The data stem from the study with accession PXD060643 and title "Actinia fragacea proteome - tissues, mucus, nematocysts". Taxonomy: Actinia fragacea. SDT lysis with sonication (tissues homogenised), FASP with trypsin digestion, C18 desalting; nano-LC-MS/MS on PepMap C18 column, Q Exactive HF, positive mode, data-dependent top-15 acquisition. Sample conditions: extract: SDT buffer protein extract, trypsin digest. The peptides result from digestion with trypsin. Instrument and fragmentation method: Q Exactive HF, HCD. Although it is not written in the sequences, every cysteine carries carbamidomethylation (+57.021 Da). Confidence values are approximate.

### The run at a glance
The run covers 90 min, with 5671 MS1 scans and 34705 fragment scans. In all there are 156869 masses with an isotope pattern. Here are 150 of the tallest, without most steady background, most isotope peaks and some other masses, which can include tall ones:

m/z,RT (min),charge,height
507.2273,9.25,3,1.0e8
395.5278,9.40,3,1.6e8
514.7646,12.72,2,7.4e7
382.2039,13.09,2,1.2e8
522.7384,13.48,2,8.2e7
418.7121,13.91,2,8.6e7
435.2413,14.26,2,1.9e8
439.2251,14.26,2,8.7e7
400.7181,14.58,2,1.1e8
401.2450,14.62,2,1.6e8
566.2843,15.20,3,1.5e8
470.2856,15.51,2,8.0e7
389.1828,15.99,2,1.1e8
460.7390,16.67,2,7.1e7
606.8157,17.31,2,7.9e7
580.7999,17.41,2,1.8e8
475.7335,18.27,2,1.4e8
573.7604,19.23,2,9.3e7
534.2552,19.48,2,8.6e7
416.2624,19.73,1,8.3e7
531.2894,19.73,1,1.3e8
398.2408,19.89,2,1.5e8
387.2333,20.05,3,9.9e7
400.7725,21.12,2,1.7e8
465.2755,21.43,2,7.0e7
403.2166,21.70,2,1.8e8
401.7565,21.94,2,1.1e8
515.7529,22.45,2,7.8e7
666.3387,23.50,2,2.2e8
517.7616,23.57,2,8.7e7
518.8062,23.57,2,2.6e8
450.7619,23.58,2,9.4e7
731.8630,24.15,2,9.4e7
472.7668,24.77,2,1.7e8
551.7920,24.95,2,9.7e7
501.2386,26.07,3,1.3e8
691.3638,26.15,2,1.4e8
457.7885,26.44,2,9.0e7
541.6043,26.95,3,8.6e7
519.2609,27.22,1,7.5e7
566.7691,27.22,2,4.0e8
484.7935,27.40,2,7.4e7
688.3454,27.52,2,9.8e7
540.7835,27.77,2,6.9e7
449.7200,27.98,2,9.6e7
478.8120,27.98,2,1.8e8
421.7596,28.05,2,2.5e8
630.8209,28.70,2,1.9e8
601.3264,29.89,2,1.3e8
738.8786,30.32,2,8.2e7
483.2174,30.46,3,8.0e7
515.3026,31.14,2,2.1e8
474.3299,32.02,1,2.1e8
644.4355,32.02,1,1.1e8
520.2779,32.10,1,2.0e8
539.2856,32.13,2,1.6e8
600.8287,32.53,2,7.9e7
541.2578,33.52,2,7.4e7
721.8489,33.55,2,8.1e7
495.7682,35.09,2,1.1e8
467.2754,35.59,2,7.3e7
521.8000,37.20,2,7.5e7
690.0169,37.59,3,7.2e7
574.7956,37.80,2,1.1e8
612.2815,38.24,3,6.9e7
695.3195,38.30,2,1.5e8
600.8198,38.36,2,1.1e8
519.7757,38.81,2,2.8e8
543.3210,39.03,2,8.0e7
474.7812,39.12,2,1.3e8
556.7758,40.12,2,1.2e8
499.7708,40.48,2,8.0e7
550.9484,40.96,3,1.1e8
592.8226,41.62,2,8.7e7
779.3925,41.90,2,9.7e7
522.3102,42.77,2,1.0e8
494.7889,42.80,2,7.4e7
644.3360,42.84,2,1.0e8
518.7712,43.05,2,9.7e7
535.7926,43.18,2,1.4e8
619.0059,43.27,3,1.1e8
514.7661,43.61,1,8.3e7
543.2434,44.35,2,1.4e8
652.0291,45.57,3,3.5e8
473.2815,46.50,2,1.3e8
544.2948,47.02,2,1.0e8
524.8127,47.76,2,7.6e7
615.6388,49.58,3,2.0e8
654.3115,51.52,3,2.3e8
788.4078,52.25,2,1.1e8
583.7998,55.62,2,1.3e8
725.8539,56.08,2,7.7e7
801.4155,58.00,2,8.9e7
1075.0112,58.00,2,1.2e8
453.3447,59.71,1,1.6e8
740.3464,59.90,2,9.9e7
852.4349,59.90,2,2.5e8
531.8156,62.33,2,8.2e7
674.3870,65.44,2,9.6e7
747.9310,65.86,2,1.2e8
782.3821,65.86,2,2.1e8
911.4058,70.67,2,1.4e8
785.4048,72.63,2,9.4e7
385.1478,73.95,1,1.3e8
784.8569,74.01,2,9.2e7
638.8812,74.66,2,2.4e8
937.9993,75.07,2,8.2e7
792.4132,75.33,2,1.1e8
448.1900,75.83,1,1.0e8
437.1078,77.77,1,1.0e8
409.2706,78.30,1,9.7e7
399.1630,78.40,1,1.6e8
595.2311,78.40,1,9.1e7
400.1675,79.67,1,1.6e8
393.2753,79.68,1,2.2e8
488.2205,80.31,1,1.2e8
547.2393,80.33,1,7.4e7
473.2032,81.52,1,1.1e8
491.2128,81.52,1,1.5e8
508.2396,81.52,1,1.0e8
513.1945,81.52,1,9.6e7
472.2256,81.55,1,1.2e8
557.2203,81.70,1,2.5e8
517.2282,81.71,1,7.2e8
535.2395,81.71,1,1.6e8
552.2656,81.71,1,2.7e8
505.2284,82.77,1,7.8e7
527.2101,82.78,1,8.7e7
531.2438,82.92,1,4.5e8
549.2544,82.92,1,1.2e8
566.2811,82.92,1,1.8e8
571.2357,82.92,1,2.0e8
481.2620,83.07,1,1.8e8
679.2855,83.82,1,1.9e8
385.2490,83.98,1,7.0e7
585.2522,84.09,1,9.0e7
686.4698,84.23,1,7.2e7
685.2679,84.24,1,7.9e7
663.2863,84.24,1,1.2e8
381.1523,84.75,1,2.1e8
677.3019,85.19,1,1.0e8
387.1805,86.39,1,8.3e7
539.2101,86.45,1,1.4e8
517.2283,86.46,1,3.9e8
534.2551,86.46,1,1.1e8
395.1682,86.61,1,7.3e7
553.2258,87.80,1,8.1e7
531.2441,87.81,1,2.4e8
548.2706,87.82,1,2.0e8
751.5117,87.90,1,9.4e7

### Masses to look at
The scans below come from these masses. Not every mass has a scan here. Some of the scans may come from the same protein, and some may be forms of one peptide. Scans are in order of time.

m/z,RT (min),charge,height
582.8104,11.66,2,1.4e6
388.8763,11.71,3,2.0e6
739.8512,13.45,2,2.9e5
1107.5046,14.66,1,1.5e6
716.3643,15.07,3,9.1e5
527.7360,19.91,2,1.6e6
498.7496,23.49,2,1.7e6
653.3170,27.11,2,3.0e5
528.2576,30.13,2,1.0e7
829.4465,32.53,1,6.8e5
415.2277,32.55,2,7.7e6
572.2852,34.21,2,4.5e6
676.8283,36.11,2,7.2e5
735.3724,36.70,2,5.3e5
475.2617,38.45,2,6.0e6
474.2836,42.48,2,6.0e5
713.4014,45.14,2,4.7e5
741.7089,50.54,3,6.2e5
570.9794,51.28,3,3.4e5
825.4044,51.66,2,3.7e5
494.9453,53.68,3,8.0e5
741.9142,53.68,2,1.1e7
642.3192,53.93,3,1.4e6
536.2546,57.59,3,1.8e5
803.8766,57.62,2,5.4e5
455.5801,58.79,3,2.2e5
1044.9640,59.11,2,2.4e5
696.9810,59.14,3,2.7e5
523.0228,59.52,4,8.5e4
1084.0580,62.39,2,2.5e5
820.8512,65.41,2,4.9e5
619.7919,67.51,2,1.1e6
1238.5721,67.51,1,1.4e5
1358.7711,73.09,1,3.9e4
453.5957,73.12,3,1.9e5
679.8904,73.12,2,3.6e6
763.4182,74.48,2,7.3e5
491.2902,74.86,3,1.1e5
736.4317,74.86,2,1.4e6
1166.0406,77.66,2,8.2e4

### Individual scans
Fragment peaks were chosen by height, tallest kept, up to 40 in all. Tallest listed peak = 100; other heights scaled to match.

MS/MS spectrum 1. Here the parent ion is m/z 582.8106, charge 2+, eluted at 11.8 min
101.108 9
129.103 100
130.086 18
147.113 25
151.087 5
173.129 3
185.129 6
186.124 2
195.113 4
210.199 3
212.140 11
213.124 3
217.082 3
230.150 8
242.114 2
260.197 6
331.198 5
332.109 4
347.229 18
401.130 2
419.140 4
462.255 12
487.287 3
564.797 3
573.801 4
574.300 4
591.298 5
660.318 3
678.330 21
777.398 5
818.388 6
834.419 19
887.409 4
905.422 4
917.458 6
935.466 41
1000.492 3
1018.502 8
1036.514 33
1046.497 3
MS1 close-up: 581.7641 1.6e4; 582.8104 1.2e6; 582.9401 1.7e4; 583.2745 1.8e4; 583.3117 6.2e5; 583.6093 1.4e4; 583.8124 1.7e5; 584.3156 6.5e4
Peptide: KTTGVSEDSLK
Assignment confidence: high, 99%
Runners-up: none
From: Spectrin alpha chain, non-erythrocytic 1-like (LOC116308157, A0A6P8J9G7, Actinia tenebrosa)
Annotation: 101.11 a1, 129.10 y1-H2O, 130.09 y1-NH3, 147.11 y1, 212.14 b2-H2O, 213.12 b2-NH3, 217.08 internal SE, 230.15 b2, 260.20 y2, 331.20 b3, 332.11 internal SED, 347.23 y3, 419.14 internal SEDS, 462.26 y4, 487.29 b5, 573.80 p-H2O 2+, 574.30 p-NH3 2+, 591.30 y5, 660.32 y6-H2O, 678.33 y6, 777.40 y7, 818.39 b8, 834.42 y8, 887.41 b9-H2O, 905.42 b9, 917.46 y9-H2O, 935.47 y9, 1000.49 b10-H2O, 1018.50 b10, 1036.51 y10

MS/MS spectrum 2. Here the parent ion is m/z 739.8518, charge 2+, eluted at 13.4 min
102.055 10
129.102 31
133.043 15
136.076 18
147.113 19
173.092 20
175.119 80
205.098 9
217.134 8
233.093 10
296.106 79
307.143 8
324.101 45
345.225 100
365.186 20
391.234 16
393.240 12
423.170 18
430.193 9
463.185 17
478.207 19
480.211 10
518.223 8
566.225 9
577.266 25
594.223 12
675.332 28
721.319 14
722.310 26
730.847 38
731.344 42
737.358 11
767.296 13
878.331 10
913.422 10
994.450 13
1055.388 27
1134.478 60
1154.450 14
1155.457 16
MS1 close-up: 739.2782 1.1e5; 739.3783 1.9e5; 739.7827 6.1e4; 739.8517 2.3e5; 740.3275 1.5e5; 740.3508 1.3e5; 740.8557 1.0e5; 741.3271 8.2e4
Peptide: EAQRQEYNDGLR
Assignment confidence: fairly high, 90%
Runners-up: none
From: Spectrin alpha chain, non-erythrocytic 1-like (LOC116308157, A0A6P8J9G7, Actinia tenebrosa)
Annotation: 102.06 a1, 136.08 imm Y, 173.09 a2, 175.12 y1, 345.23 y3, 675.33 y11 2+, 730.85 p-H2O 2+, 731.34 p-NH3 2+, 737.36 y6, 994.45 y8, 1134.48 b9
Further peaks fit a co-eluting peptide: CYVCQSSDGNCK [z=2] - 147.11 y1, 307.14 y2, 324.10 b2, 423.17 b3, 478.21 y4, 767.30 y7, 1055.39 y9, 1154.45 y10

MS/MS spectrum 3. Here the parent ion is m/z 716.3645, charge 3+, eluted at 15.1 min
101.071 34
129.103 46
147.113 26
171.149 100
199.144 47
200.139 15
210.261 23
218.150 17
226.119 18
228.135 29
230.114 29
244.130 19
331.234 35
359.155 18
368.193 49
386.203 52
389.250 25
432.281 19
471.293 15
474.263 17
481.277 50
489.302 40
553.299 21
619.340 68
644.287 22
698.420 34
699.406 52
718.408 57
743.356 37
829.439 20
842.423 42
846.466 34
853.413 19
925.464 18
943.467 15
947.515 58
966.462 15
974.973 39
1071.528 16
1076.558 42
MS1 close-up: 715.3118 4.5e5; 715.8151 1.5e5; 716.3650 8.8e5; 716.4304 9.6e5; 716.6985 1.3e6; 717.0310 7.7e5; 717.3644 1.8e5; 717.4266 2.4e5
Peptide: no reliable match

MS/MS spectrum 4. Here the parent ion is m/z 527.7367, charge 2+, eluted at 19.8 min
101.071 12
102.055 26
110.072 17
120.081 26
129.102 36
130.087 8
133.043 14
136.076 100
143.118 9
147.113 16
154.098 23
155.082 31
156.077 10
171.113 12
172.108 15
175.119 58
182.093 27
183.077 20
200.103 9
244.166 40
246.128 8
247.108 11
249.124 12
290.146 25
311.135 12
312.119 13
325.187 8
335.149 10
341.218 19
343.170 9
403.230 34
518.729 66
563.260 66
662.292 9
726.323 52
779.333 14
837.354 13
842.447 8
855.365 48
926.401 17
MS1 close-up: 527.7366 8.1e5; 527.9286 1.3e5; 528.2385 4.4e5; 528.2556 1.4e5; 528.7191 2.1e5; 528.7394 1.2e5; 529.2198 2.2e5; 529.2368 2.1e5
Peptide: QAEYCIDR
Assignment confidence: high, 99%
Runners-up: none
From: Spectrin alpha chain, non-erythrocytic 1-like (LOC116308157, A0A6P8J9G7, Actinia tenebrosa)
Annotation: 101.07 a1, 102.06 imm E, 133.04 imm C(cam), 136.08 imm Y, 172.11 a2, 175.12 y1, 182.09 b2-H2O, 183.08 b2-NH3, 200.10 b2, 290.15 y2, 311.14 b3-H2O, 312.12 b3-NH3, 403.23 y3, 518.73 p-H2O 2+, 563.26 y4, 726.32 y5, 837.35 y6-H2O, 855.37 y6, 926.40 y7

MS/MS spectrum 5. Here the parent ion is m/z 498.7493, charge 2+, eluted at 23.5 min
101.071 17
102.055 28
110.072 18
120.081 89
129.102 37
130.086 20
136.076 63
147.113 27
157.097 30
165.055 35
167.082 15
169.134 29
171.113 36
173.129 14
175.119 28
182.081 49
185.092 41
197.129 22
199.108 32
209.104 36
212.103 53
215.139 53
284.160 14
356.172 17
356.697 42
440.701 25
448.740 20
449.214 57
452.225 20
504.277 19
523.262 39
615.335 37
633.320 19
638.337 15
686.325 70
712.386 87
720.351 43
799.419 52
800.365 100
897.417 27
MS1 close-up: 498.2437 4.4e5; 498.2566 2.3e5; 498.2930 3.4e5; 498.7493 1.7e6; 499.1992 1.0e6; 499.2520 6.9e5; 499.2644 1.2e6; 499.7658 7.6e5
Peptide: VPNYANYR
Assignment confidence: high, 99%
Runners-up: none
From: a variant or close relative of Tauropine dehydrogenase-like (LOC116298753, A0A6P8I762, Actinia tenebrosa)
Annotation: 136.08 imm Y, 169.13 a2, 175.12 y1, 197.13 b2, 440.70 y7-NH3 2+, 449.21 y7 2+, 452.23 y3, 523.26 y4, 686.33 y5, 800.37 y6, 897.42 y7

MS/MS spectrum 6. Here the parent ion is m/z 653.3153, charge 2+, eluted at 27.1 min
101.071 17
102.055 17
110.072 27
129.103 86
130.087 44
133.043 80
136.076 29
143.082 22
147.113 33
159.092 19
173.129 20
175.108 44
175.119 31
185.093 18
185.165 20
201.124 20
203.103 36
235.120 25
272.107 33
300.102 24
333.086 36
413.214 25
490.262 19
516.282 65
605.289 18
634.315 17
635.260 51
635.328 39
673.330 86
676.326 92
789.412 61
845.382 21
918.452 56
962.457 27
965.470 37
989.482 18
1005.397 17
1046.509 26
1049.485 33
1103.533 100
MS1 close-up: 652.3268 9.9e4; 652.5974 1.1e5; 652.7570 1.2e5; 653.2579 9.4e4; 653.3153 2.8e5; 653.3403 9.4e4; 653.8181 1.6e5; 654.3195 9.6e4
Peptide: TTGGAEIADDVTR
Assignment confidence: fairly high, 90%
Runners-up: none
From: Coiled-coil domain-containing protein CG32809-like isoform X1 (LOC116302944, A0A6P8IPC6, Actinia tenebrosa)
Annotation: 102.06 imm E, 175.11 a2, 175.12 y1, 185.09 b2-H2O, 203.10 b2, 490.26 y4, 605.29 y5, 676.33 y6, 789.41 y7, 918.45 y8, 989.48 y9, 1046.51 y10, 1103.53 y11

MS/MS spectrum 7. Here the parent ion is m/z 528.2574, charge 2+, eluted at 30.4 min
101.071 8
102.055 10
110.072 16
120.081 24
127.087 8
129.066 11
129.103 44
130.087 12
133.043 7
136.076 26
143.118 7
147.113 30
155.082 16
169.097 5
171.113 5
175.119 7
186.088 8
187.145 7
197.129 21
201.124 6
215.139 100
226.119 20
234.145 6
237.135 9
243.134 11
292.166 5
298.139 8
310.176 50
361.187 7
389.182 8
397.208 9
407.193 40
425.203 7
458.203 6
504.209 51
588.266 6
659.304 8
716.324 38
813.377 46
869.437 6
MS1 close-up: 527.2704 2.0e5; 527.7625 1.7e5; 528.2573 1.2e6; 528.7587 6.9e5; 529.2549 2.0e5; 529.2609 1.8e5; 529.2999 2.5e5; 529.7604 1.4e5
Peptide: EIPGAYDYK
Assignment confidence: high, 99%
Runners-up: none
From: Spectrin alpha chain, non-erythrocytic 1-like (LOC116308157, A0A6P8J9G7, Actinia tenebrosa)
Annotation: 101.07 internal GA-CO, 102.06 a1, 127.09 internal PG-CO, 129.07 internal GA, 129.10 y1-H2O, 130.09 y1-NH3, 136.08 imm Y, 147.11 y1, 155.08 internal PG, 215.14 a2, 226.12 internal PGA, 243.13 b2, 292.17 y2-H2O, 310.18 y2, 389.18 internal PGAY, 397.21 b4, 407.19 y7 2+, 425.20 y3, 504.21 internal PGAYD, 588.27 y4, 659.30 y5, 716.32 y6, 813.38 y7

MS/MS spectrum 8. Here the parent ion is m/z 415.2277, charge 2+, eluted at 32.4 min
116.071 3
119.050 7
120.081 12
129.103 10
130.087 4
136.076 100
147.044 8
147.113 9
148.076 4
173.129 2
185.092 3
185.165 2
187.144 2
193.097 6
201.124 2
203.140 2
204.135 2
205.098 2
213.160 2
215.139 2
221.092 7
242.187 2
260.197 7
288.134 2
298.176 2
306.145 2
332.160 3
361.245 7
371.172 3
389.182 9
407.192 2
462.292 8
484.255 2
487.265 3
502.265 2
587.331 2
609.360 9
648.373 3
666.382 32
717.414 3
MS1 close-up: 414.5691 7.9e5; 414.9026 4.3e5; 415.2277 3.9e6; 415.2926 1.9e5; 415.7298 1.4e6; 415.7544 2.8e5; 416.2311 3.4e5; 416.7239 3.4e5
Peptide: YGFTTLK
Assignment confidence: high, 99%
Runners-up: none
From: Tauropine dehydrogenase-like (LOC116298753, A0A6P8I762, Actinia tenebrosa)
Annotation: 120.08 imm F, 129.10 y1-H2O, 130.09 y1-NH3, 136.08 imm Y, 147.11 y1, 187.14 internal TL-CO, 193.10 a2, 205.10 internal GF, 215.14 internal TL, 221.09 b2, 242.19 y2-H2O, 260.20 y2, 288.13 internal GFT-H2O, 306.15 internal GFT, 361.25 y3, 407.19 internal GFTT, 462.29 y4, 609.36 y5, 648.37 y6-H2O, 666.38 y6

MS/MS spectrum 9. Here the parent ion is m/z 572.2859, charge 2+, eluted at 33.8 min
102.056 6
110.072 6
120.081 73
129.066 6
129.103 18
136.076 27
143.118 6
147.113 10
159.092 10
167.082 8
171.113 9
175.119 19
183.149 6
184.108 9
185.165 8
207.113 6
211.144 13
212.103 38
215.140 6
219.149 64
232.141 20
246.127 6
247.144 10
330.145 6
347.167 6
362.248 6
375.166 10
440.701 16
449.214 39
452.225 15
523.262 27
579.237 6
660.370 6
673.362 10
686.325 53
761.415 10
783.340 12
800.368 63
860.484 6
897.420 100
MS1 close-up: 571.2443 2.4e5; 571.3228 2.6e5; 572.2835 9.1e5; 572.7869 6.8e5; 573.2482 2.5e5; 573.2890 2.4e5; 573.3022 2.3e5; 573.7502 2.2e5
Relative to scan 5, the neutral mass is about 147.07 Da heavier. Shared peaks include scan 5's y1, y3, y4, y5, y6, y7 and y7 2+.
Peptide: FVPNYANYR
Assignment confidence: high, 99%
Runners-up: none
From: a variant or close relative of Tauropine dehydrogenase-like (LOC116298753, A0A6P8I762, Actinia tenebrosa)
Annotation: 120.08 imm F, 136.08 imm Y, 175.12 y1, 184.11 internal PN-CO, 212.10 internal PN, 219.15 a2, 247.14 b2, 375.17 internal PNY, 440.70 y7-NH3 2+, 449.21 y7 2+, 452.23 y3, 523.26 y4, 686.33 y5, 783.34 y6-NH3, 800.37 y6, 897.42 y7

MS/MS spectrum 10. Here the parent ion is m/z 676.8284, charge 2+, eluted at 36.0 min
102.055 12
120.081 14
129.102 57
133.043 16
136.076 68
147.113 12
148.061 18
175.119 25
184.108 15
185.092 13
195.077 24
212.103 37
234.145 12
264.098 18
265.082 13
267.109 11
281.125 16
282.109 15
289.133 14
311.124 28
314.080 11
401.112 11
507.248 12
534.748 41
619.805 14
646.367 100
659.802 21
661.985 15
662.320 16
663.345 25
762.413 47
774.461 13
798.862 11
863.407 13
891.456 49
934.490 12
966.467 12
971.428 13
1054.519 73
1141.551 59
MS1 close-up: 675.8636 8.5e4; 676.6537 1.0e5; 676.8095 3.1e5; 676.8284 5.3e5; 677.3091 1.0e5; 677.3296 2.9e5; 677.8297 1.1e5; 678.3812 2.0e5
Peptide: EHDFTVNLYSK
Assignment confidence: fairly high, 90%
Runners-up: none
From: a variant or close relative of Tauropine dehydrogenase-like (LOC116298753, A0A6P8I762, Actinia tenebrosa)
Annotation: 102.06 a1, 120.08 imm F, 129.10 y1-H2O, 136.08 imm Y, 147.11 y1, 234.15 y2, 267.11 b2

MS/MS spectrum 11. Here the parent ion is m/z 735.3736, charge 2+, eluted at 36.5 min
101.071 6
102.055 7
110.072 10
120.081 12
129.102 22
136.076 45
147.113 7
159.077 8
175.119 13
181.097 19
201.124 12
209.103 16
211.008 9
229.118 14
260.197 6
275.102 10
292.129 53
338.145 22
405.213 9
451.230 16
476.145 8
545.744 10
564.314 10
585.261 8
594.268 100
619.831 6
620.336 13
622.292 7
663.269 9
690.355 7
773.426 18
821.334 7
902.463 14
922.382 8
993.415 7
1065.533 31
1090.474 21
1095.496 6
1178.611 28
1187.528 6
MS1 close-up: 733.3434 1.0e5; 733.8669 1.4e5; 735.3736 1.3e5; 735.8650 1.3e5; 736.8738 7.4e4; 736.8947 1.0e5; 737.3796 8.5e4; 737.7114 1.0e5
Peptide: YQIYEGTAQIQR
Assignment confidence: fairly high, 90%
Runners-up: none
From: Medium-chain specific acyl-CoA dehydrogenase, mitochondrial (LOC116293802, A0A6P8HX40, Actinia tenebrosa)
Annotation: 101.07 imm Q, 102.06 imm E, 136.08 imm Y, 175.12 y1, 275.10 b2-NH3, 292.13 b2, 405.21 b3, 773.43 y7, 902.46 y8, 1065.53 y9, 1178.61 y10

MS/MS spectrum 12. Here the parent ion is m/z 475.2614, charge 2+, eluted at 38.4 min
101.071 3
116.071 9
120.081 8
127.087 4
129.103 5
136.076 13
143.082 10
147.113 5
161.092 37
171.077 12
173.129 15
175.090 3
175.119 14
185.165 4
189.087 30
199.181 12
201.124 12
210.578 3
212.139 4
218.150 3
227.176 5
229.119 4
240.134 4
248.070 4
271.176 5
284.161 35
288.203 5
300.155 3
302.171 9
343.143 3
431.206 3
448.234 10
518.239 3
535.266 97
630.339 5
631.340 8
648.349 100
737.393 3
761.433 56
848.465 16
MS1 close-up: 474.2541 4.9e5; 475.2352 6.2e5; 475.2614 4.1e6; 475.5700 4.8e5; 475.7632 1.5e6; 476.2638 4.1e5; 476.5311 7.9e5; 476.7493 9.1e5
Peptide: TSLLSCIR
Assignment confidence: high, 99%
Runners-up: none
From: Tauropine dehydrogenase-like (LOC116298753, A0A6P8I762, Actinia tenebrosa)
Annotation: 161.09 a2, 171.08 b2-H2O, 173.13 internal SL-CO, 175.12 y1, 189.09 b2, 199.18 internal LL-CO, 201.12 internal SL, 227.18 internal LL, 248.07 internal SC, 271.18 y2-NH3, 284.16 b3-H2O, 288.20 y2, 302.17 b3, 431.21 y3-NH3, 448.23 y3, 518.24 y4-NH3, 535.27 y4, 630.34 y5-H2O, 648.35 y5, 761.43 y6, 848.47 y7

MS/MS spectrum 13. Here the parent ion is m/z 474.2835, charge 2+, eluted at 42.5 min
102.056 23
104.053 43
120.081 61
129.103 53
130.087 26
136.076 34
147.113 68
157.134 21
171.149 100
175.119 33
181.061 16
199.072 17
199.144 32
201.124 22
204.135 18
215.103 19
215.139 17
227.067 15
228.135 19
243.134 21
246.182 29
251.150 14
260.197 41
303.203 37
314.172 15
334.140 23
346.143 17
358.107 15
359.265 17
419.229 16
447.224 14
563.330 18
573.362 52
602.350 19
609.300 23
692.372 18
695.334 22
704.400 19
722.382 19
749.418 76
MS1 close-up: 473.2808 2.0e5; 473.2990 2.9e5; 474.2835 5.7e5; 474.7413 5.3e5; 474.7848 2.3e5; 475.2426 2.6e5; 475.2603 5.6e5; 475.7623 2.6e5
Peptide: VVFEGIVGK
Assignment confidence: fairly high, 85%
Runners-up: none
From: Cubilin-like (LOC116286759, A0A6P8GY62, Actinia tenebrosa)
Annotation: 102.06 imm E, 120.08 imm F, 129.10 y1-H2O, 130.09 y1-NH3, 147.11 y1, 171.15 a2, 199.14 b2, 204.14 y2, 303.20 y3, 334.14 internal FEG, 447.22 internal FEGI, 602.35 y6, 749.42 y7

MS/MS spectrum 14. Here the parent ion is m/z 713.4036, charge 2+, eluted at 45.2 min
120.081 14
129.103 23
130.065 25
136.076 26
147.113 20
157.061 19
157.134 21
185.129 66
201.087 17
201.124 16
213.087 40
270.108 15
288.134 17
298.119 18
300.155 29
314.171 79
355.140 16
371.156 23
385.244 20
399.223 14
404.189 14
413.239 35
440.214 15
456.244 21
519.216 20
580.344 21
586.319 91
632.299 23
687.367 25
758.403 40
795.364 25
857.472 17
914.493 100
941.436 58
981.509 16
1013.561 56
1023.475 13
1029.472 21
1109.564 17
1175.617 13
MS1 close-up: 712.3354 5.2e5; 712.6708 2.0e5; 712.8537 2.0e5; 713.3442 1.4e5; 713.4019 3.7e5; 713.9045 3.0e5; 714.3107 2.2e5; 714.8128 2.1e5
Peptide: IAEVVGVATPNIDK
Assignment confidence: high, 99%
Runners-up: none
From: Tauropine dehydrogenase-like (LOC116298753, A0A6P8I762, Actinia tenebrosa)
Annotation: 129.10 y1-H2O, 147.11 y1, 157.13 a2, 185.13 b2, 201.09 internal AE, 300.16 internal AEV, 314.17 b3, 385.24 a4, 399.22 internal AEVV, 413.24 b4, 440.21 internal PNID, 586.32 y5, 687.37 y6, 758.40 y7, 857.47 y8, 914.49 y9, 1013.56 y10

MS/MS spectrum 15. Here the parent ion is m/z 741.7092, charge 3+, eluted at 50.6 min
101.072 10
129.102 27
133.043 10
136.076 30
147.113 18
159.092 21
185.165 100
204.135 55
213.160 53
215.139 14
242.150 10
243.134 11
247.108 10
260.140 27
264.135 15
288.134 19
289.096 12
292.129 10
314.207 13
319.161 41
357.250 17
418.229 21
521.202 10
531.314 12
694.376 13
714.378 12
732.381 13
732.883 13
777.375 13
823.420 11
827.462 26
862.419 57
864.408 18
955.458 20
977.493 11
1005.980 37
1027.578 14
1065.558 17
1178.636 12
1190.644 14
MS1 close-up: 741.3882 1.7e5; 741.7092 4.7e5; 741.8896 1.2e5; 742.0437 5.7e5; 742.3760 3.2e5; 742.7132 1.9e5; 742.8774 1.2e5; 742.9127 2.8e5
Peptide: VLTWCQEQINKEYLVDGK
Assignment confidence: high, 99%
Runners-up: none
From: Tauropine dehydrogenase-like (LOC116298753, A0A6P8I762, Actinia tenebrosa)
Annotation: 101.07 imm Q, 129.10 y1-H2O, 133.04 imm C(cam), 136.08 imm Y, 147.11 y1, 159.09 imm W, 185.17 a2, 204.14 y2, 213.16 b2, 215.14 internal LT, 242.15 internal QI, 260.14 internal TW-CO, 288.13 internal TW, 289.10 internal CQ, 314.21 b3, 319.16 y3, 418.23 y4, 531.31 y5, 694.38 y6, 823.42 y7, 862.42 y14 2+, 955.46 y15 2+, 1005.98 y16 2+, 1065.56 y9, 1178.64 y10

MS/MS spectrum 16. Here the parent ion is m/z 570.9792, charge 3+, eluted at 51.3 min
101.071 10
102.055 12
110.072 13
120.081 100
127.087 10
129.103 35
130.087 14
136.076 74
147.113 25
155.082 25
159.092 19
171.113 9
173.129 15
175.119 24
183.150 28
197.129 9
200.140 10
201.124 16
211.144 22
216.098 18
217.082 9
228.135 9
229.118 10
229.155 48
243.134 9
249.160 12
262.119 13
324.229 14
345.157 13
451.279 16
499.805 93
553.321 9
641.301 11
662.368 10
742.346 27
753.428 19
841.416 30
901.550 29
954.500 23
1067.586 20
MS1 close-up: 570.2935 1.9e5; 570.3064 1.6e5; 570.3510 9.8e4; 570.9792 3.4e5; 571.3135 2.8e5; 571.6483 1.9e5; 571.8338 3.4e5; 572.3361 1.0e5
Peptide: FNTAPIILVTAEHER
Assignment confidence: high, 99%
Runners-up: none
From: Uncharacterized protein LOC116305805 (LOC116305805, A0A6P8IX21, Actinia tenebrosa)
Annotation: 102.06 imm E, 110.07 imm H, 120.08 imm F, 175.12 y1, 262.12 b2, 324.23 internal PII, 345.16 b3-H2O, 641.30 y5, 742.35 y6, 841.42 y7, 954.50 y8, 1067.59 y9

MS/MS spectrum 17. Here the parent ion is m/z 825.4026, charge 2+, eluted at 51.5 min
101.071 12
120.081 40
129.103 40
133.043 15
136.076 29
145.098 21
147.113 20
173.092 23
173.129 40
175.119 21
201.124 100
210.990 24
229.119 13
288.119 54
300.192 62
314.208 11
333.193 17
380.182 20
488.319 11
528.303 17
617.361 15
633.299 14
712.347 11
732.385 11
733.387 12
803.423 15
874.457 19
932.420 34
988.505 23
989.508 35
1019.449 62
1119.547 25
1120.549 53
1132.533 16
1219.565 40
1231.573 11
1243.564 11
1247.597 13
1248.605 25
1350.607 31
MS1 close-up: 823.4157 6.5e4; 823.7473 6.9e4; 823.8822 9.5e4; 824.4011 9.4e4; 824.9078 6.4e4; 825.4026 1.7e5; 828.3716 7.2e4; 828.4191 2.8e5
Peptide: SLVMSLSGNQGNEWK
Assignment confidence: high, 99%
Runners-up: none
From: Cubilin-like (LOC116286759, A0A6P8GY62, Actinia tenebrosa)
Annotation: 101.07 imm Q, 129.10 y1-H2O, 147.11 y1, 173.13 a2, 201.12 b2, 300.19 b3, 333.19 y2, 633.30 y5, 932.42 y8, 1019.45 y9, 1132.53 y10, 1219.57 y11, 1350.61 y12

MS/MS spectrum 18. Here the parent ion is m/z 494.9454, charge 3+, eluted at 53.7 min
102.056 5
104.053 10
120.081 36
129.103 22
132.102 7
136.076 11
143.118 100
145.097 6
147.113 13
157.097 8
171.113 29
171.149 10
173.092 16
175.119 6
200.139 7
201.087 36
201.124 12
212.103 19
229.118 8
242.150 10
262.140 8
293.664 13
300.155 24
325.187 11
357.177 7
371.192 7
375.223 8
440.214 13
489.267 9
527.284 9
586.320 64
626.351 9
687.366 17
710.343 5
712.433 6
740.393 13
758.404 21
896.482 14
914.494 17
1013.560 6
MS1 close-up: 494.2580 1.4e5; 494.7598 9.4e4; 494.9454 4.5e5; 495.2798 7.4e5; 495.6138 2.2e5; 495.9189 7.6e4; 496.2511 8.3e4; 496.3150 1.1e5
Compared with scan 14, the neutral mass is about 57.02 Da heavier. Recurring here: scan 14's y1, y5, y6, y7, y9 and y10. Shifted by that mass: that scan's b2 to 242.15 (b3 here), b3 to 371.19 (b4 here).
Peptide: GIAEVVGVATPNIDK
Assignment confidence: high, 99%
Runners-up: none
From: Tauropine dehydrogenase-like (LOC116298753, A0A6P8I762, Actinia tenebrosa)
Annotation: 102.06 imm E, 129.10 y1-H2O, 143.12 a2, 145.10 internal AT-CO, 147.11 y1, 157.10 internal VG, 171.11 b2, 173.09 internal AT, 201.09 internal AE, 201.12 internal EV-CO, 212.10 internal PN, 229.12 internal EV, 242.15 b3, 262.14 y2, 293.66 y5 2+, 300.16 internal AEV, 325.19 internal PNI, 371.19 b4, 375.22 y3, 440.21 internal PNID, 489.27 y4, 586.32 y5, 626.35 b7, 687.37 y6, 740.39 y7-H2O, 758.40 y7, 896.48 y9-H2O, 914.49 y9, 1013.56 y10

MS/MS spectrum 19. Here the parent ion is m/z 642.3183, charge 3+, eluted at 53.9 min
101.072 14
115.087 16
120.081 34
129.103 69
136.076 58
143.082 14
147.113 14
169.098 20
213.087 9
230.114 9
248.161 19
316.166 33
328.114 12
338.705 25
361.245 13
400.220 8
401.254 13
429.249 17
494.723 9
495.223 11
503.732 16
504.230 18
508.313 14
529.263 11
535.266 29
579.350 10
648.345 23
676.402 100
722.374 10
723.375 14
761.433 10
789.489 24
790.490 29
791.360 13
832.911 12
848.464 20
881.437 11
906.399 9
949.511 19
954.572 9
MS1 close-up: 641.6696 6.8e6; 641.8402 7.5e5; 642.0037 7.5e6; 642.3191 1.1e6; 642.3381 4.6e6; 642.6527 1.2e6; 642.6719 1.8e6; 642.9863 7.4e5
Relative to scan 12, the neutral mass is about 975.42 Da heavier. Shared peaks include scan 12's y4, y5, y6 and y7.
Peptide: YPDDIEDKTSLLSCIR
Assignment confidence: fairly high, 90%
Runners-up: none
From: Tauropine dehydrogenase-like (LOC116298753, A0A6P8I762, Actinia tenebrosa)
Annotation: 136.08 imm Y, 316.17 y5-NH3 2+, 328.11 internal PDD, 535.27 y4, 648.35 y5, 761.43 y6, 832.91 y14 2+, 848.46 y7, 881.44 y15 2+, 949.51 y8
Further peaks fit a co-eluting peptide: AAKEEFDNTQLPAFLTK [z=3] - 143.08 b2, 147.11 y1, 248.16 y2, 361.25 y3, 400.22 b4, 508.31 y4, 529.26 b5, 579.35 y5, 676.40 y6, 789.49 y7, 791.36 b7

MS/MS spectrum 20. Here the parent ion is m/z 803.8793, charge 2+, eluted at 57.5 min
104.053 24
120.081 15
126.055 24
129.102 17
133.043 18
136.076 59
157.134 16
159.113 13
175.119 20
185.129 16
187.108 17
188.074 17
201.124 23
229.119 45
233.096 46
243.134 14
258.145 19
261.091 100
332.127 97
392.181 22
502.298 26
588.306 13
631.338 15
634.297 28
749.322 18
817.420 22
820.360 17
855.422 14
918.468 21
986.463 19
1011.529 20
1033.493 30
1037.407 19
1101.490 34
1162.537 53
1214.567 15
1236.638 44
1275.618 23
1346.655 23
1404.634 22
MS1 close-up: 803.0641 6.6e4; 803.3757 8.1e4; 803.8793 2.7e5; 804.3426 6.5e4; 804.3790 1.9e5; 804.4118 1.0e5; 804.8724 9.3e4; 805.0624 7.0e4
Peptide: MEALEDTWENLQK
Assignment confidence: high, 99%
Runners-up: none
From: Spectrin alpha chain, non-erythrocytic 1-like (LOC116308157, A0A6P8J9G7, Actinia tenebrosa)
Annotation: 104.05 imm M, 129.10 y1-H2O, 157.13 internal AL-CO, 185.13 internal AL, 233.10 a2, 243.13 internal LE, 258.15 y2-NH3, 261.09 b2, 332.13 b3, 502.30 y4, 631.34 y5, 817.42 y6, 918.47 y7, 1033.49 y8, 1162.54 y9, 1275.62 y10, 1346.66 y11

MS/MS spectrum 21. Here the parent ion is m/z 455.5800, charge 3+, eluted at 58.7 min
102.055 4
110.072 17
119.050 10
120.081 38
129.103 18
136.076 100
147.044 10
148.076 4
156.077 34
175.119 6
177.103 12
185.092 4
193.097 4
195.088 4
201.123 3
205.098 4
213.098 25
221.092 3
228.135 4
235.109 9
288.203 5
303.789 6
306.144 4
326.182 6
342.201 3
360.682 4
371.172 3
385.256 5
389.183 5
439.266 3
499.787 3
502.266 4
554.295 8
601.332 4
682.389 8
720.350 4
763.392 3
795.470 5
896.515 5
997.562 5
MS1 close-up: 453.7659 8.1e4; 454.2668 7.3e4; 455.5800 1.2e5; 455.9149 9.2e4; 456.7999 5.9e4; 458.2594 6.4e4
Relative to scan 8, the neutral mass is about 535.28 Da heavier. Recurring here: scan 8's b2. Shifted by that mass: scan 8's y1 to 682.39 (y6 here), y2 to 795.47 (y7 here), y3 to 896.52 (y8 here), y4 to 997.56 (y9 here).
Peptide: YGFTTLKDIIGH
Assignment confidence: high, 99%
Runners-up: none
From: Tauropine dehydrogenase-like (LOC116298753, A0A6P8I762, Actinia tenebrosa)
Annotation: 110.07 imm H, 120.08 imm F, 136.08 imm Y, 156.08 y1, 177.10 internal GF-CO, 193.10 a2, 195.09 y2-H2O, 205.10 internal GF, 213.10 y2, 221.09 b2, 306.14 internal GFT, 326.18 y3, 342.20 internal DII, 439.27 y4, 554.30 y5, 601.33 y11 2+, 682.39 y6, 795.47 y7, 896.52 y8, 997.56 y9

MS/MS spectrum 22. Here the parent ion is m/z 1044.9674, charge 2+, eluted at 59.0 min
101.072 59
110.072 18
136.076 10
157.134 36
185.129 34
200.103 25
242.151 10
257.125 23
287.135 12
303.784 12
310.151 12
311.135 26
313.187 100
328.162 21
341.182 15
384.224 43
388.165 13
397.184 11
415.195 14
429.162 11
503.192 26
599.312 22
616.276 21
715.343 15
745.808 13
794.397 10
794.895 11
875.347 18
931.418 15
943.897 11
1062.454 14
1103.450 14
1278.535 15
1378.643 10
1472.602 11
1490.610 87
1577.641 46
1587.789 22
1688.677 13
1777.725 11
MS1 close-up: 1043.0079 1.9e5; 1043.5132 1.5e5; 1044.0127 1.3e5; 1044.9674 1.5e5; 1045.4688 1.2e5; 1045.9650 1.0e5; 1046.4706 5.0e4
Peptide: AIQAQSPDTDMSEVIDMHT
Assignment confidence: high, 99%
Runners-up: none
From: Tauropine dehydrogenase-like (LOC116298753, A0A6P8I762, Actinia tenebrosa)
Annotation: 101.07 imm Q, 110.07 imm H, 157.13 a2, 185.13 b2, 200.10 internal QA, 242.15 internal IQ, 257.13 y2, 287.14 internal AQS, 313.19 b3, 328.16 internal QAQ, 384.22 b4, 388.17 y3, 415.20 internal QAQS, 429.16 internal PDTD, 503.19 y4, 599.31 b6, 616.28 y5, 715.34 y6, 745.81 y13 2+, 931.42 y8, 943.90 y17-H2O 2+, 1062.45 y9, 1278.54 y11, 1472.60 y13-H2O, 1490.61 y13, 1577.64 y14, 1688.68 y15-NH3

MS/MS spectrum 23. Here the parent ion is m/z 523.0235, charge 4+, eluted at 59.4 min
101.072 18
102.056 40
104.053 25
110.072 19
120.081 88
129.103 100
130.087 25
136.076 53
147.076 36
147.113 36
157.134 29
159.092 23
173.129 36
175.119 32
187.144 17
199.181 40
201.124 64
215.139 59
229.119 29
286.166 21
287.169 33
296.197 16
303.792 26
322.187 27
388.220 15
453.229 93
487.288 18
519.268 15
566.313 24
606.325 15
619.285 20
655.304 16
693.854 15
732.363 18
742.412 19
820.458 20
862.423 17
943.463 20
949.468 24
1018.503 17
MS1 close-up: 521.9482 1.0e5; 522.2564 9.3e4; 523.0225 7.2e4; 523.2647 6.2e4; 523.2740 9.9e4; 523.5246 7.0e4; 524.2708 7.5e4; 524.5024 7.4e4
Peptide: KTTGVSEDSLKEFTIMFR
Assignment confidence: high, 99%
Runners-up: none
From: Spectrin alpha chain, non-erythrocytic 1-like (LOC116308157, A0A6P8J9G7, Actinia tenebrosa)
Annotation: 102.06 imm E, 104.05 imm M, 120.08 imm F, 175.12 y1, 322.19 y2, 388.22 b4, 453.23 y3, 487.29 b5, 566.31 y4, 693.85 y11 2+, 949.47 b17-NH3 2+, 1018.50 b10

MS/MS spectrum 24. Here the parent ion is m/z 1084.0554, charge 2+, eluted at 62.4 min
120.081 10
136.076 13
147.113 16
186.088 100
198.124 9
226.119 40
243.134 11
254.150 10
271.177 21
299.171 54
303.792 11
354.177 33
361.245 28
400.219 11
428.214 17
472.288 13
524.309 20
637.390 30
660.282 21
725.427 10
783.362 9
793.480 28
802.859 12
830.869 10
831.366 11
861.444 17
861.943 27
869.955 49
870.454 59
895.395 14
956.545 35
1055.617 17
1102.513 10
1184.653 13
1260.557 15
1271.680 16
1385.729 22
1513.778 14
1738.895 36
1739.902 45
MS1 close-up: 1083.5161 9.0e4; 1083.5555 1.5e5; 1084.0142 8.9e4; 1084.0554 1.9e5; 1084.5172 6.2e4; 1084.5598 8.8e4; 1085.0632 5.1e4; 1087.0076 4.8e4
Peptide: ANIEPQENSEVYGVLYTIK
Assignment confidence: high, 99%
Runners-up: none
From: a variant or close relative of gamma-glutamylcyclotransferase (LOC116287196, A0A6P8H2P5, Actinia tenebrosa)
Annotation: 136.08 imm Y, 147.11 y1, 186.09 b2, 198.12 internal PQ-CO, 226.12 internal PQ, 243.13 internal IE, 271.18 a3, 299.17 b3, 361.25 y3, 400.22 a4, 428.21 b4, 524.31 y4, 637.39 y5, 793.48 y7, 861.44 y15-H2O 2+, 861.94 y15-NH3 2+, 870.45 y15 2+, 956.55 y8, 1055.62 y9, 1184.65 y10, 1271.68 y11, 1385.73 y12, 1739.90 y15

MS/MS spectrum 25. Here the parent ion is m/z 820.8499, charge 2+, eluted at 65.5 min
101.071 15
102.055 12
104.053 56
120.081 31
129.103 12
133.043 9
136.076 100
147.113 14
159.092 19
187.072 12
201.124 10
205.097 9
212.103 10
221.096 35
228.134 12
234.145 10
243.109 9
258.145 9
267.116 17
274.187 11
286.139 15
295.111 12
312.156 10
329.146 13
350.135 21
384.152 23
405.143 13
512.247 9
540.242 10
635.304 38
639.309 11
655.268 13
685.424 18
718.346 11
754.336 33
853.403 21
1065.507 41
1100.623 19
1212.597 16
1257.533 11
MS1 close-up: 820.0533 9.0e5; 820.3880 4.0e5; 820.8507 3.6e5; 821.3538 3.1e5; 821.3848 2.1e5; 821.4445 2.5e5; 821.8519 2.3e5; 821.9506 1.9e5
Peptide: VDPNGDGVVSMGEYMA
Assignment confidence: fairly high, 90%
Runners-up: none
From: Spectrin alpha chain, non-erythrocytic 1-like (LOC116308157, A0A6P8J9G7, Actinia tenebrosa)
Annotation: 102.06 imm E, 104.05 imm M, 136.08 imm Y, 221.10 y2, 312.16 b3, 329.15 internal GDGV, 350.14 internal GEY, 384.15 y3, 405.14 internal SMGE, 540.24 internal PNGDGV, 655.27 b7, 754.34 b8, 853.40 b9, 1257.53 b13

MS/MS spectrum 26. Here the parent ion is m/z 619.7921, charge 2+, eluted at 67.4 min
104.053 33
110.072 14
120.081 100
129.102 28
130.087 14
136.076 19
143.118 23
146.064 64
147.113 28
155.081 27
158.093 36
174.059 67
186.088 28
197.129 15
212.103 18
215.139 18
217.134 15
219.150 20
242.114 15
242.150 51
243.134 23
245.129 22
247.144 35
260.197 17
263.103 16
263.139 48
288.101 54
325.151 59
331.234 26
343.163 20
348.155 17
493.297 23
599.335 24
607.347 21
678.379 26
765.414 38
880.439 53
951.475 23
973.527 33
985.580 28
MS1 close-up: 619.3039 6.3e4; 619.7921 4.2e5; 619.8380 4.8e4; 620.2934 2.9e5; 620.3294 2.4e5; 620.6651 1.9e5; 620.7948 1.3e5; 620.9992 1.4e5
Peptide: (ac)-MNADSAFEALK
Assignment confidence: high, 99%
Runners-up: none
From: Uncharacterized protein LOC116300908 (LOC116300908, A0A6P8IGD0, Actinia tenebrosa)
Annotation: 104.05 imm M, 120.08 imm F, 129.10 y1-H2O, 130.09 y1-NH3, 146.06 a1, 147.11 y1, 158.09 internal NA-CO, 174.06 b1, 186.09 internal NA, 260.20 y2, 288.10 b2, 331.23 y3, 348.16 internal AFE, 607.35 y5, 678.38 y6, 765.41 y7, 880.44 y8, 951.48 y9

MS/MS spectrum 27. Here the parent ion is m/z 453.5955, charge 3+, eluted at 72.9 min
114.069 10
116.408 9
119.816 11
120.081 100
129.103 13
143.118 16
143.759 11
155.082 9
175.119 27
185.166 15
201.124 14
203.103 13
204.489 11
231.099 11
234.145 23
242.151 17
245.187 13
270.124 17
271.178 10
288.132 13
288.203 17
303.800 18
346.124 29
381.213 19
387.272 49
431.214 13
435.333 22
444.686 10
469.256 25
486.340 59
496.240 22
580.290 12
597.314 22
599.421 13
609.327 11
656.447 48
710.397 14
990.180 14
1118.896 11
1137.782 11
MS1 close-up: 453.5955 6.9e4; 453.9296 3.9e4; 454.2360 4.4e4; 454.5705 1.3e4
Peptide: TEDIPFGLVVIR
Assignment confidence: high, 99%
Runners-up: none
From: Tauropine dehydrogenase-like (LOC116298753, A0A6P8I762, Actinia tenebrosa)
Annotation: 120.08 imm F, 175.12 y1, 203.10 a2, 231.10 b2, 271.18 y2-NH3, 288.20 y2, 346.12 b3, 387.27 y3, 486.34 y4, 599.42 y5, 656.45 y6

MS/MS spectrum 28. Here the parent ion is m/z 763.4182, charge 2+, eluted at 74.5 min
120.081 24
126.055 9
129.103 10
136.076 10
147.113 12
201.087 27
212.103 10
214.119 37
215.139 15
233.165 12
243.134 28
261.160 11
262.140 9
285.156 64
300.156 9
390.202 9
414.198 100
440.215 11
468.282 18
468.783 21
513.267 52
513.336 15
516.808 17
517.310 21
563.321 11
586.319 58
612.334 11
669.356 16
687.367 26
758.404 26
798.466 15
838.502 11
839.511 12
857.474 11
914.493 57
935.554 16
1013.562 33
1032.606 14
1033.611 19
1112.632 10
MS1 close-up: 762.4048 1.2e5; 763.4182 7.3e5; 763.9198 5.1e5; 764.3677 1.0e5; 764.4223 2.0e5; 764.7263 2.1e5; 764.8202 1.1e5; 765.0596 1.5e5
Compared with scan 18, this peptide measures about 43.01 Da heavier. The peaks in common include that scan's y1, y2, y5, y6, y7, y9 and y10. Moved by the same mass: scan 18's b2 to 214.12, b3 to 285.16, b4 to 414.20, b7 to 669.36.
Peptide: (carb)-GIAEVVGVATPNIDK
Assignment confidence: fairly high, 90%
Runners-up: none
From: Tauropine dehydrogenase-like (LOC116298753, A0A6P8I762, Actinia tenebrosa)
Annotation: 129.10 y1-H2O, 147.11 y1, 201.09 internal AE, 212.10 internal PN, 214.12 b2, 262.14 y2, 285.16 b3, 300.16 internal AEV, 414.20 b4, 440.22 internal PNID, 513.27 b5, 586.32 y5, 612.33 b6, 669.36 b7, 687.37 y6, 758.40 y7, 857.47 y8, 914.49 y9, 1013.56 y10, 1112.63 y11

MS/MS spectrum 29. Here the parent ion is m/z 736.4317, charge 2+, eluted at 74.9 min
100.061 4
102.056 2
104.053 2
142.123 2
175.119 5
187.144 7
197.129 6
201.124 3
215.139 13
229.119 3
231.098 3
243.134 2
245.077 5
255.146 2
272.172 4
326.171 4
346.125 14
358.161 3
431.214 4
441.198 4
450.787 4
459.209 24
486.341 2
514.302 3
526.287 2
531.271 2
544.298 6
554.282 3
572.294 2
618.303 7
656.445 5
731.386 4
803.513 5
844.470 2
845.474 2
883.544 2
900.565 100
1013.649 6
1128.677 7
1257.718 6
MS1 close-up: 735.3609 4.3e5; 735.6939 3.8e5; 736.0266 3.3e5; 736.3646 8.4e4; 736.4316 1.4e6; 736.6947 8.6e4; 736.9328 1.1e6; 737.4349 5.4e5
Compared with scan 27, this peptide measures about 113.08 Da heavier. Recurring here: scan 27's y1, y4 and y6. Moved by the same mass: scan 27's b3 to 459.21 (b4 here).
Peptide: LTEDIPFGLVVIR
Assignment confidence: high, 99%
Runners-up: none
From: Tauropine dehydrogenase-like (LOC116298753, A0A6P8I762, Actinia tenebrosa)
Annotation: 102.06 imm E, 175.12 y1, 187.14 a2, 197.13 b2-H2O, 201.12 internal DI-CO, 215.14 b2, 229.12 internal DI, 231.10 internal TE, 245.08 internal ED, 326.17 b3-H2O, 346.13 internal TED, 358.16 internal EDI, 431.21 a4, 441.20 b4-H2O, 450.79 y8 2+, 459.21 b4, 486.34 y4, 514.30 internal PFGLV, 544.30 a5, 554.28 b5-H2O, 572.29 b5, 656.45 y6, 803.51 y7, 883.54 y8-NH3, 900.57 y8, 1013.65 y9, 1128.68 y10, 1257.72 y11

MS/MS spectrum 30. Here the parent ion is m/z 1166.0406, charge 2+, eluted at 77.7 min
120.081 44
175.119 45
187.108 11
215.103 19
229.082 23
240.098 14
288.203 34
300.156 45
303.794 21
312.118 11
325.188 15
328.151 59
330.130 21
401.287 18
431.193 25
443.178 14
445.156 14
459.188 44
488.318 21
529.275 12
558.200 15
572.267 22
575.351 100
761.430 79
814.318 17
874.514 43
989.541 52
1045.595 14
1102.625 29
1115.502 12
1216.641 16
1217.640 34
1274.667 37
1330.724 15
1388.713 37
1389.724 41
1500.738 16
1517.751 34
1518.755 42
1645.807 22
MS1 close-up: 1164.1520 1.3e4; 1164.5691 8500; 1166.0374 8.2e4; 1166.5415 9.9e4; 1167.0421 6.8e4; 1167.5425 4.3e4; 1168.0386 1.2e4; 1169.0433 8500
Peptide: (ac)-ADVDDQQENGDLDLWSSILR
Assignment confidence: high, 99%
Runners-up: none
From: Dynein light intermediate chain (LOC116299666, A0A6P8I6Q0, Actinia tenebrosa)
Annotation: 175.12 y1, 187.11 internal DV-CO, 215.10 internal DV, 229.08 b2, 288.20 y2, 300.16 a3, 328.15 b3, 330.13 internal DVD, 401.29 y3, 443.18 b4, 445.16 internal DVDD, 488.32 y4, 558.20 b5, 575.35 y5, 761.43 y6, 814.32 b7, 874.51 y7, 989.54 y8, 1102.63 y9, 1217.64 y10, 1274.67 y11, 1388.71 y12, 1389.72 y12 13C, 1500.74 y13-NH3, 1517.75 y13, 1518.76 y13 13C, 1645.81 y14

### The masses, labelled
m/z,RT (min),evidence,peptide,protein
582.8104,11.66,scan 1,KTTGVSEDSLK,"Spectrin alpha chain, non-erythrocytic 1-like (A0A6P8J9G7)"
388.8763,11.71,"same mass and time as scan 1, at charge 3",KTTGVSEDSLK,"Spectrin alpha chain, non-erythrocytic 1-like (A0A6P8J9G7)"
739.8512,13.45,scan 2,EAQRQEYNDGLR,"Spectrin alpha chain, non-erythrocytic 1-like (A0A6P8J9G7)"
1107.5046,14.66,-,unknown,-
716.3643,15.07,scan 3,unknown,-
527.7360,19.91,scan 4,QAEYCIDR,"Spectrin alpha chain, non-erythrocytic 1-like (A0A6P8J9G7)"
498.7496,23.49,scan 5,VPNYANYR,a variant or close relative of Tauropine dehydrogenase-like (A0A6P8I762)
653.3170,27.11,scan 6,TTGGAEIADDVTR,Coiled-coil domain-containing protein CG32809-like isoform X1 (A0A6P8IPC6)
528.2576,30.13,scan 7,EIPGAYDYK,"Spectrin alpha chain, non-erythrocytic 1-like (A0A6P8J9G7)"
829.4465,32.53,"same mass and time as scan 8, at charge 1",YGFTTLK,Tauropine dehydrogenase-like (A0A6P8I762)
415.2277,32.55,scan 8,YGFTTLK,Tauropine dehydrogenase-like (A0A6P8I762)
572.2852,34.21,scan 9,FVPNYANYR,a variant or close relative of Tauropine dehydrogenase-like (A0A6P8I762)
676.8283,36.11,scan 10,EHDFTVNLYSK,a variant or close relative of Tauropine dehydrogenase-like (A0A6P8I762)
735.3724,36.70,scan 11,YQIYEGTAQIQR,"Medium-chain specific acyl-CoA dehydrogenase, mitochondrial (A0A6P8HX40)"
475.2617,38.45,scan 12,TSLLSCIR,Tauropine dehydrogenase-like (A0A6P8I762)
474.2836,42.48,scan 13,VVFEGIVGK,Cubilin-like (A0A6P8GY62)
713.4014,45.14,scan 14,IAEVVGVATPNIDK,Tauropine dehydrogenase-like (A0A6P8I762)
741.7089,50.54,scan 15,VLTWCQEQINKEYLVDGK,Tauropine dehydrogenase-like (A0A6P8I762)
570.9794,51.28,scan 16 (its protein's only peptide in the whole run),FNTAPIILVTAEHER,Uncharacterized protein LOC116305805 (A0A6P8IX21) (rests on one peptide)
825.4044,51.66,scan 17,SLVMSLSGNQGNEWK,Cubilin-like (A0A6P8GY62)
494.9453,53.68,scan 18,GIAEVVGVATPNIDK,Tauropine dehydrogenase-like (A0A6P8I762)
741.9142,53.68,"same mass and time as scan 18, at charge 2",GIAEVVGVATPNIDK,Tauropine dehydrogenase-like (A0A6P8I762)
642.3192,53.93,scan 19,YPDDIEDKTSLLSCIR,Tauropine dehydrogenase-like (A0A6P8I762)
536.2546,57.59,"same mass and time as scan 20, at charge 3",MEALEDTWENLQK,"Spectrin alpha chain, non-erythrocytic 1-like (A0A6P8J9G7)"
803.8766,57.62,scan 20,MEALEDTWENLQK,"Spectrin alpha chain, non-erythrocytic 1-like (A0A6P8J9G7)"
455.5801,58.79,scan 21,YGFTTLKDIIGH,Tauropine dehydrogenase-like (A0A6P8I762)
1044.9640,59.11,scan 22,AIQAQSPDTDMSEVIDMHT,Tauropine dehydrogenase-like (A0A6P8I762)
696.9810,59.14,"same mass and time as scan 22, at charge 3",AIQAQSPDTDMSEVIDMHT,Tauropine dehydrogenase-like (A0A6P8I762)
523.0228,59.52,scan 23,KTTGVSEDSLKEFTIMFR,"Spectrin alpha chain, non-erythrocytic 1-like (A0A6P8J9G7)"
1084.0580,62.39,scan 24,ANIEPQENSEVYGVLYTIK,a variant or close relative of gamma-glutamylcyclotransferase (A0A6P8H2P5)
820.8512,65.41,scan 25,VDPNGDGVVSMGEYMA,"Spectrin alpha chain, non-erythrocytic 1-like (A0A6P8J9G7)"
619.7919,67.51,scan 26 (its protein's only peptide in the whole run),(ac)-MNADSAFEALK,Uncharacterized protein LOC116300908 (A0A6P8IGD0) (rests on one peptide)
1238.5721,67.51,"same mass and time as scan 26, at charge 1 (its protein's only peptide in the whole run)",(ac)-MNADSAFEALK,Uncharacterized protein LOC116300908 (A0A6P8IGD0) (rests on one peptide)
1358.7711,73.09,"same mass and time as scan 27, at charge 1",TEDIPFGLVVIR,Tauropine dehydrogenase-like (A0A6P8I762)
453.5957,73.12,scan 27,TEDIPFGLVVIR,Tauropine dehydrogenase-like (A0A6P8I762)
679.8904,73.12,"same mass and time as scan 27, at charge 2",TEDIPFGLVVIR,Tauropine dehydrogenase-like (A0A6P8I762)
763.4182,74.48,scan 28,(carb)-GIAEVVGVATPNIDK,Tauropine dehydrogenase-like (A0A6P8I762)
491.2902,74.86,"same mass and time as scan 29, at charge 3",LTEDIPFGLVVIR,Tauropine dehydrogenase-like (A0A6P8I762)
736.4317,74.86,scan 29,LTEDIPFGLVVIR,Tauropine dehydrogenase-like (A0A6P8I762)
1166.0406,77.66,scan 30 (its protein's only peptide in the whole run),(ac)-ADVDDQQENGDLDLWSSILR,Dynein light intermediate chain (A0A6P8I6Q0) (rests on one peptide)

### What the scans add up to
- Scans 1, 2, 4, 7, 20, 23 and 25: 7 peptides of Spectrin alpha chain, non-erythrocytic 1-like (LOC116308157, A0A6P8J9G7, Actinia tenebrosa). These scans cover residues 2118-2130, 2142-2153, 2256-2273, 2318-2333, 2378-2385 and 2396-2404 of its 2414 residues.
- Scans 5, 8, 9, 10, 12, 14, 15, 18, 19, 21, 22, 27, 28 and 29: 13 peptides of Tauropine dehydrogenase-like (LOC116298753, A0A6P8I762, Actinia tenebrosa) or of its close relatives.
- Scans 13 and 17: 2 peptides of Cubilin-like (LOC116286759, A0A6P8GY62, Actinia tenebrosa). These scans cover residues 249-263 and 277-285 of its 818 residues.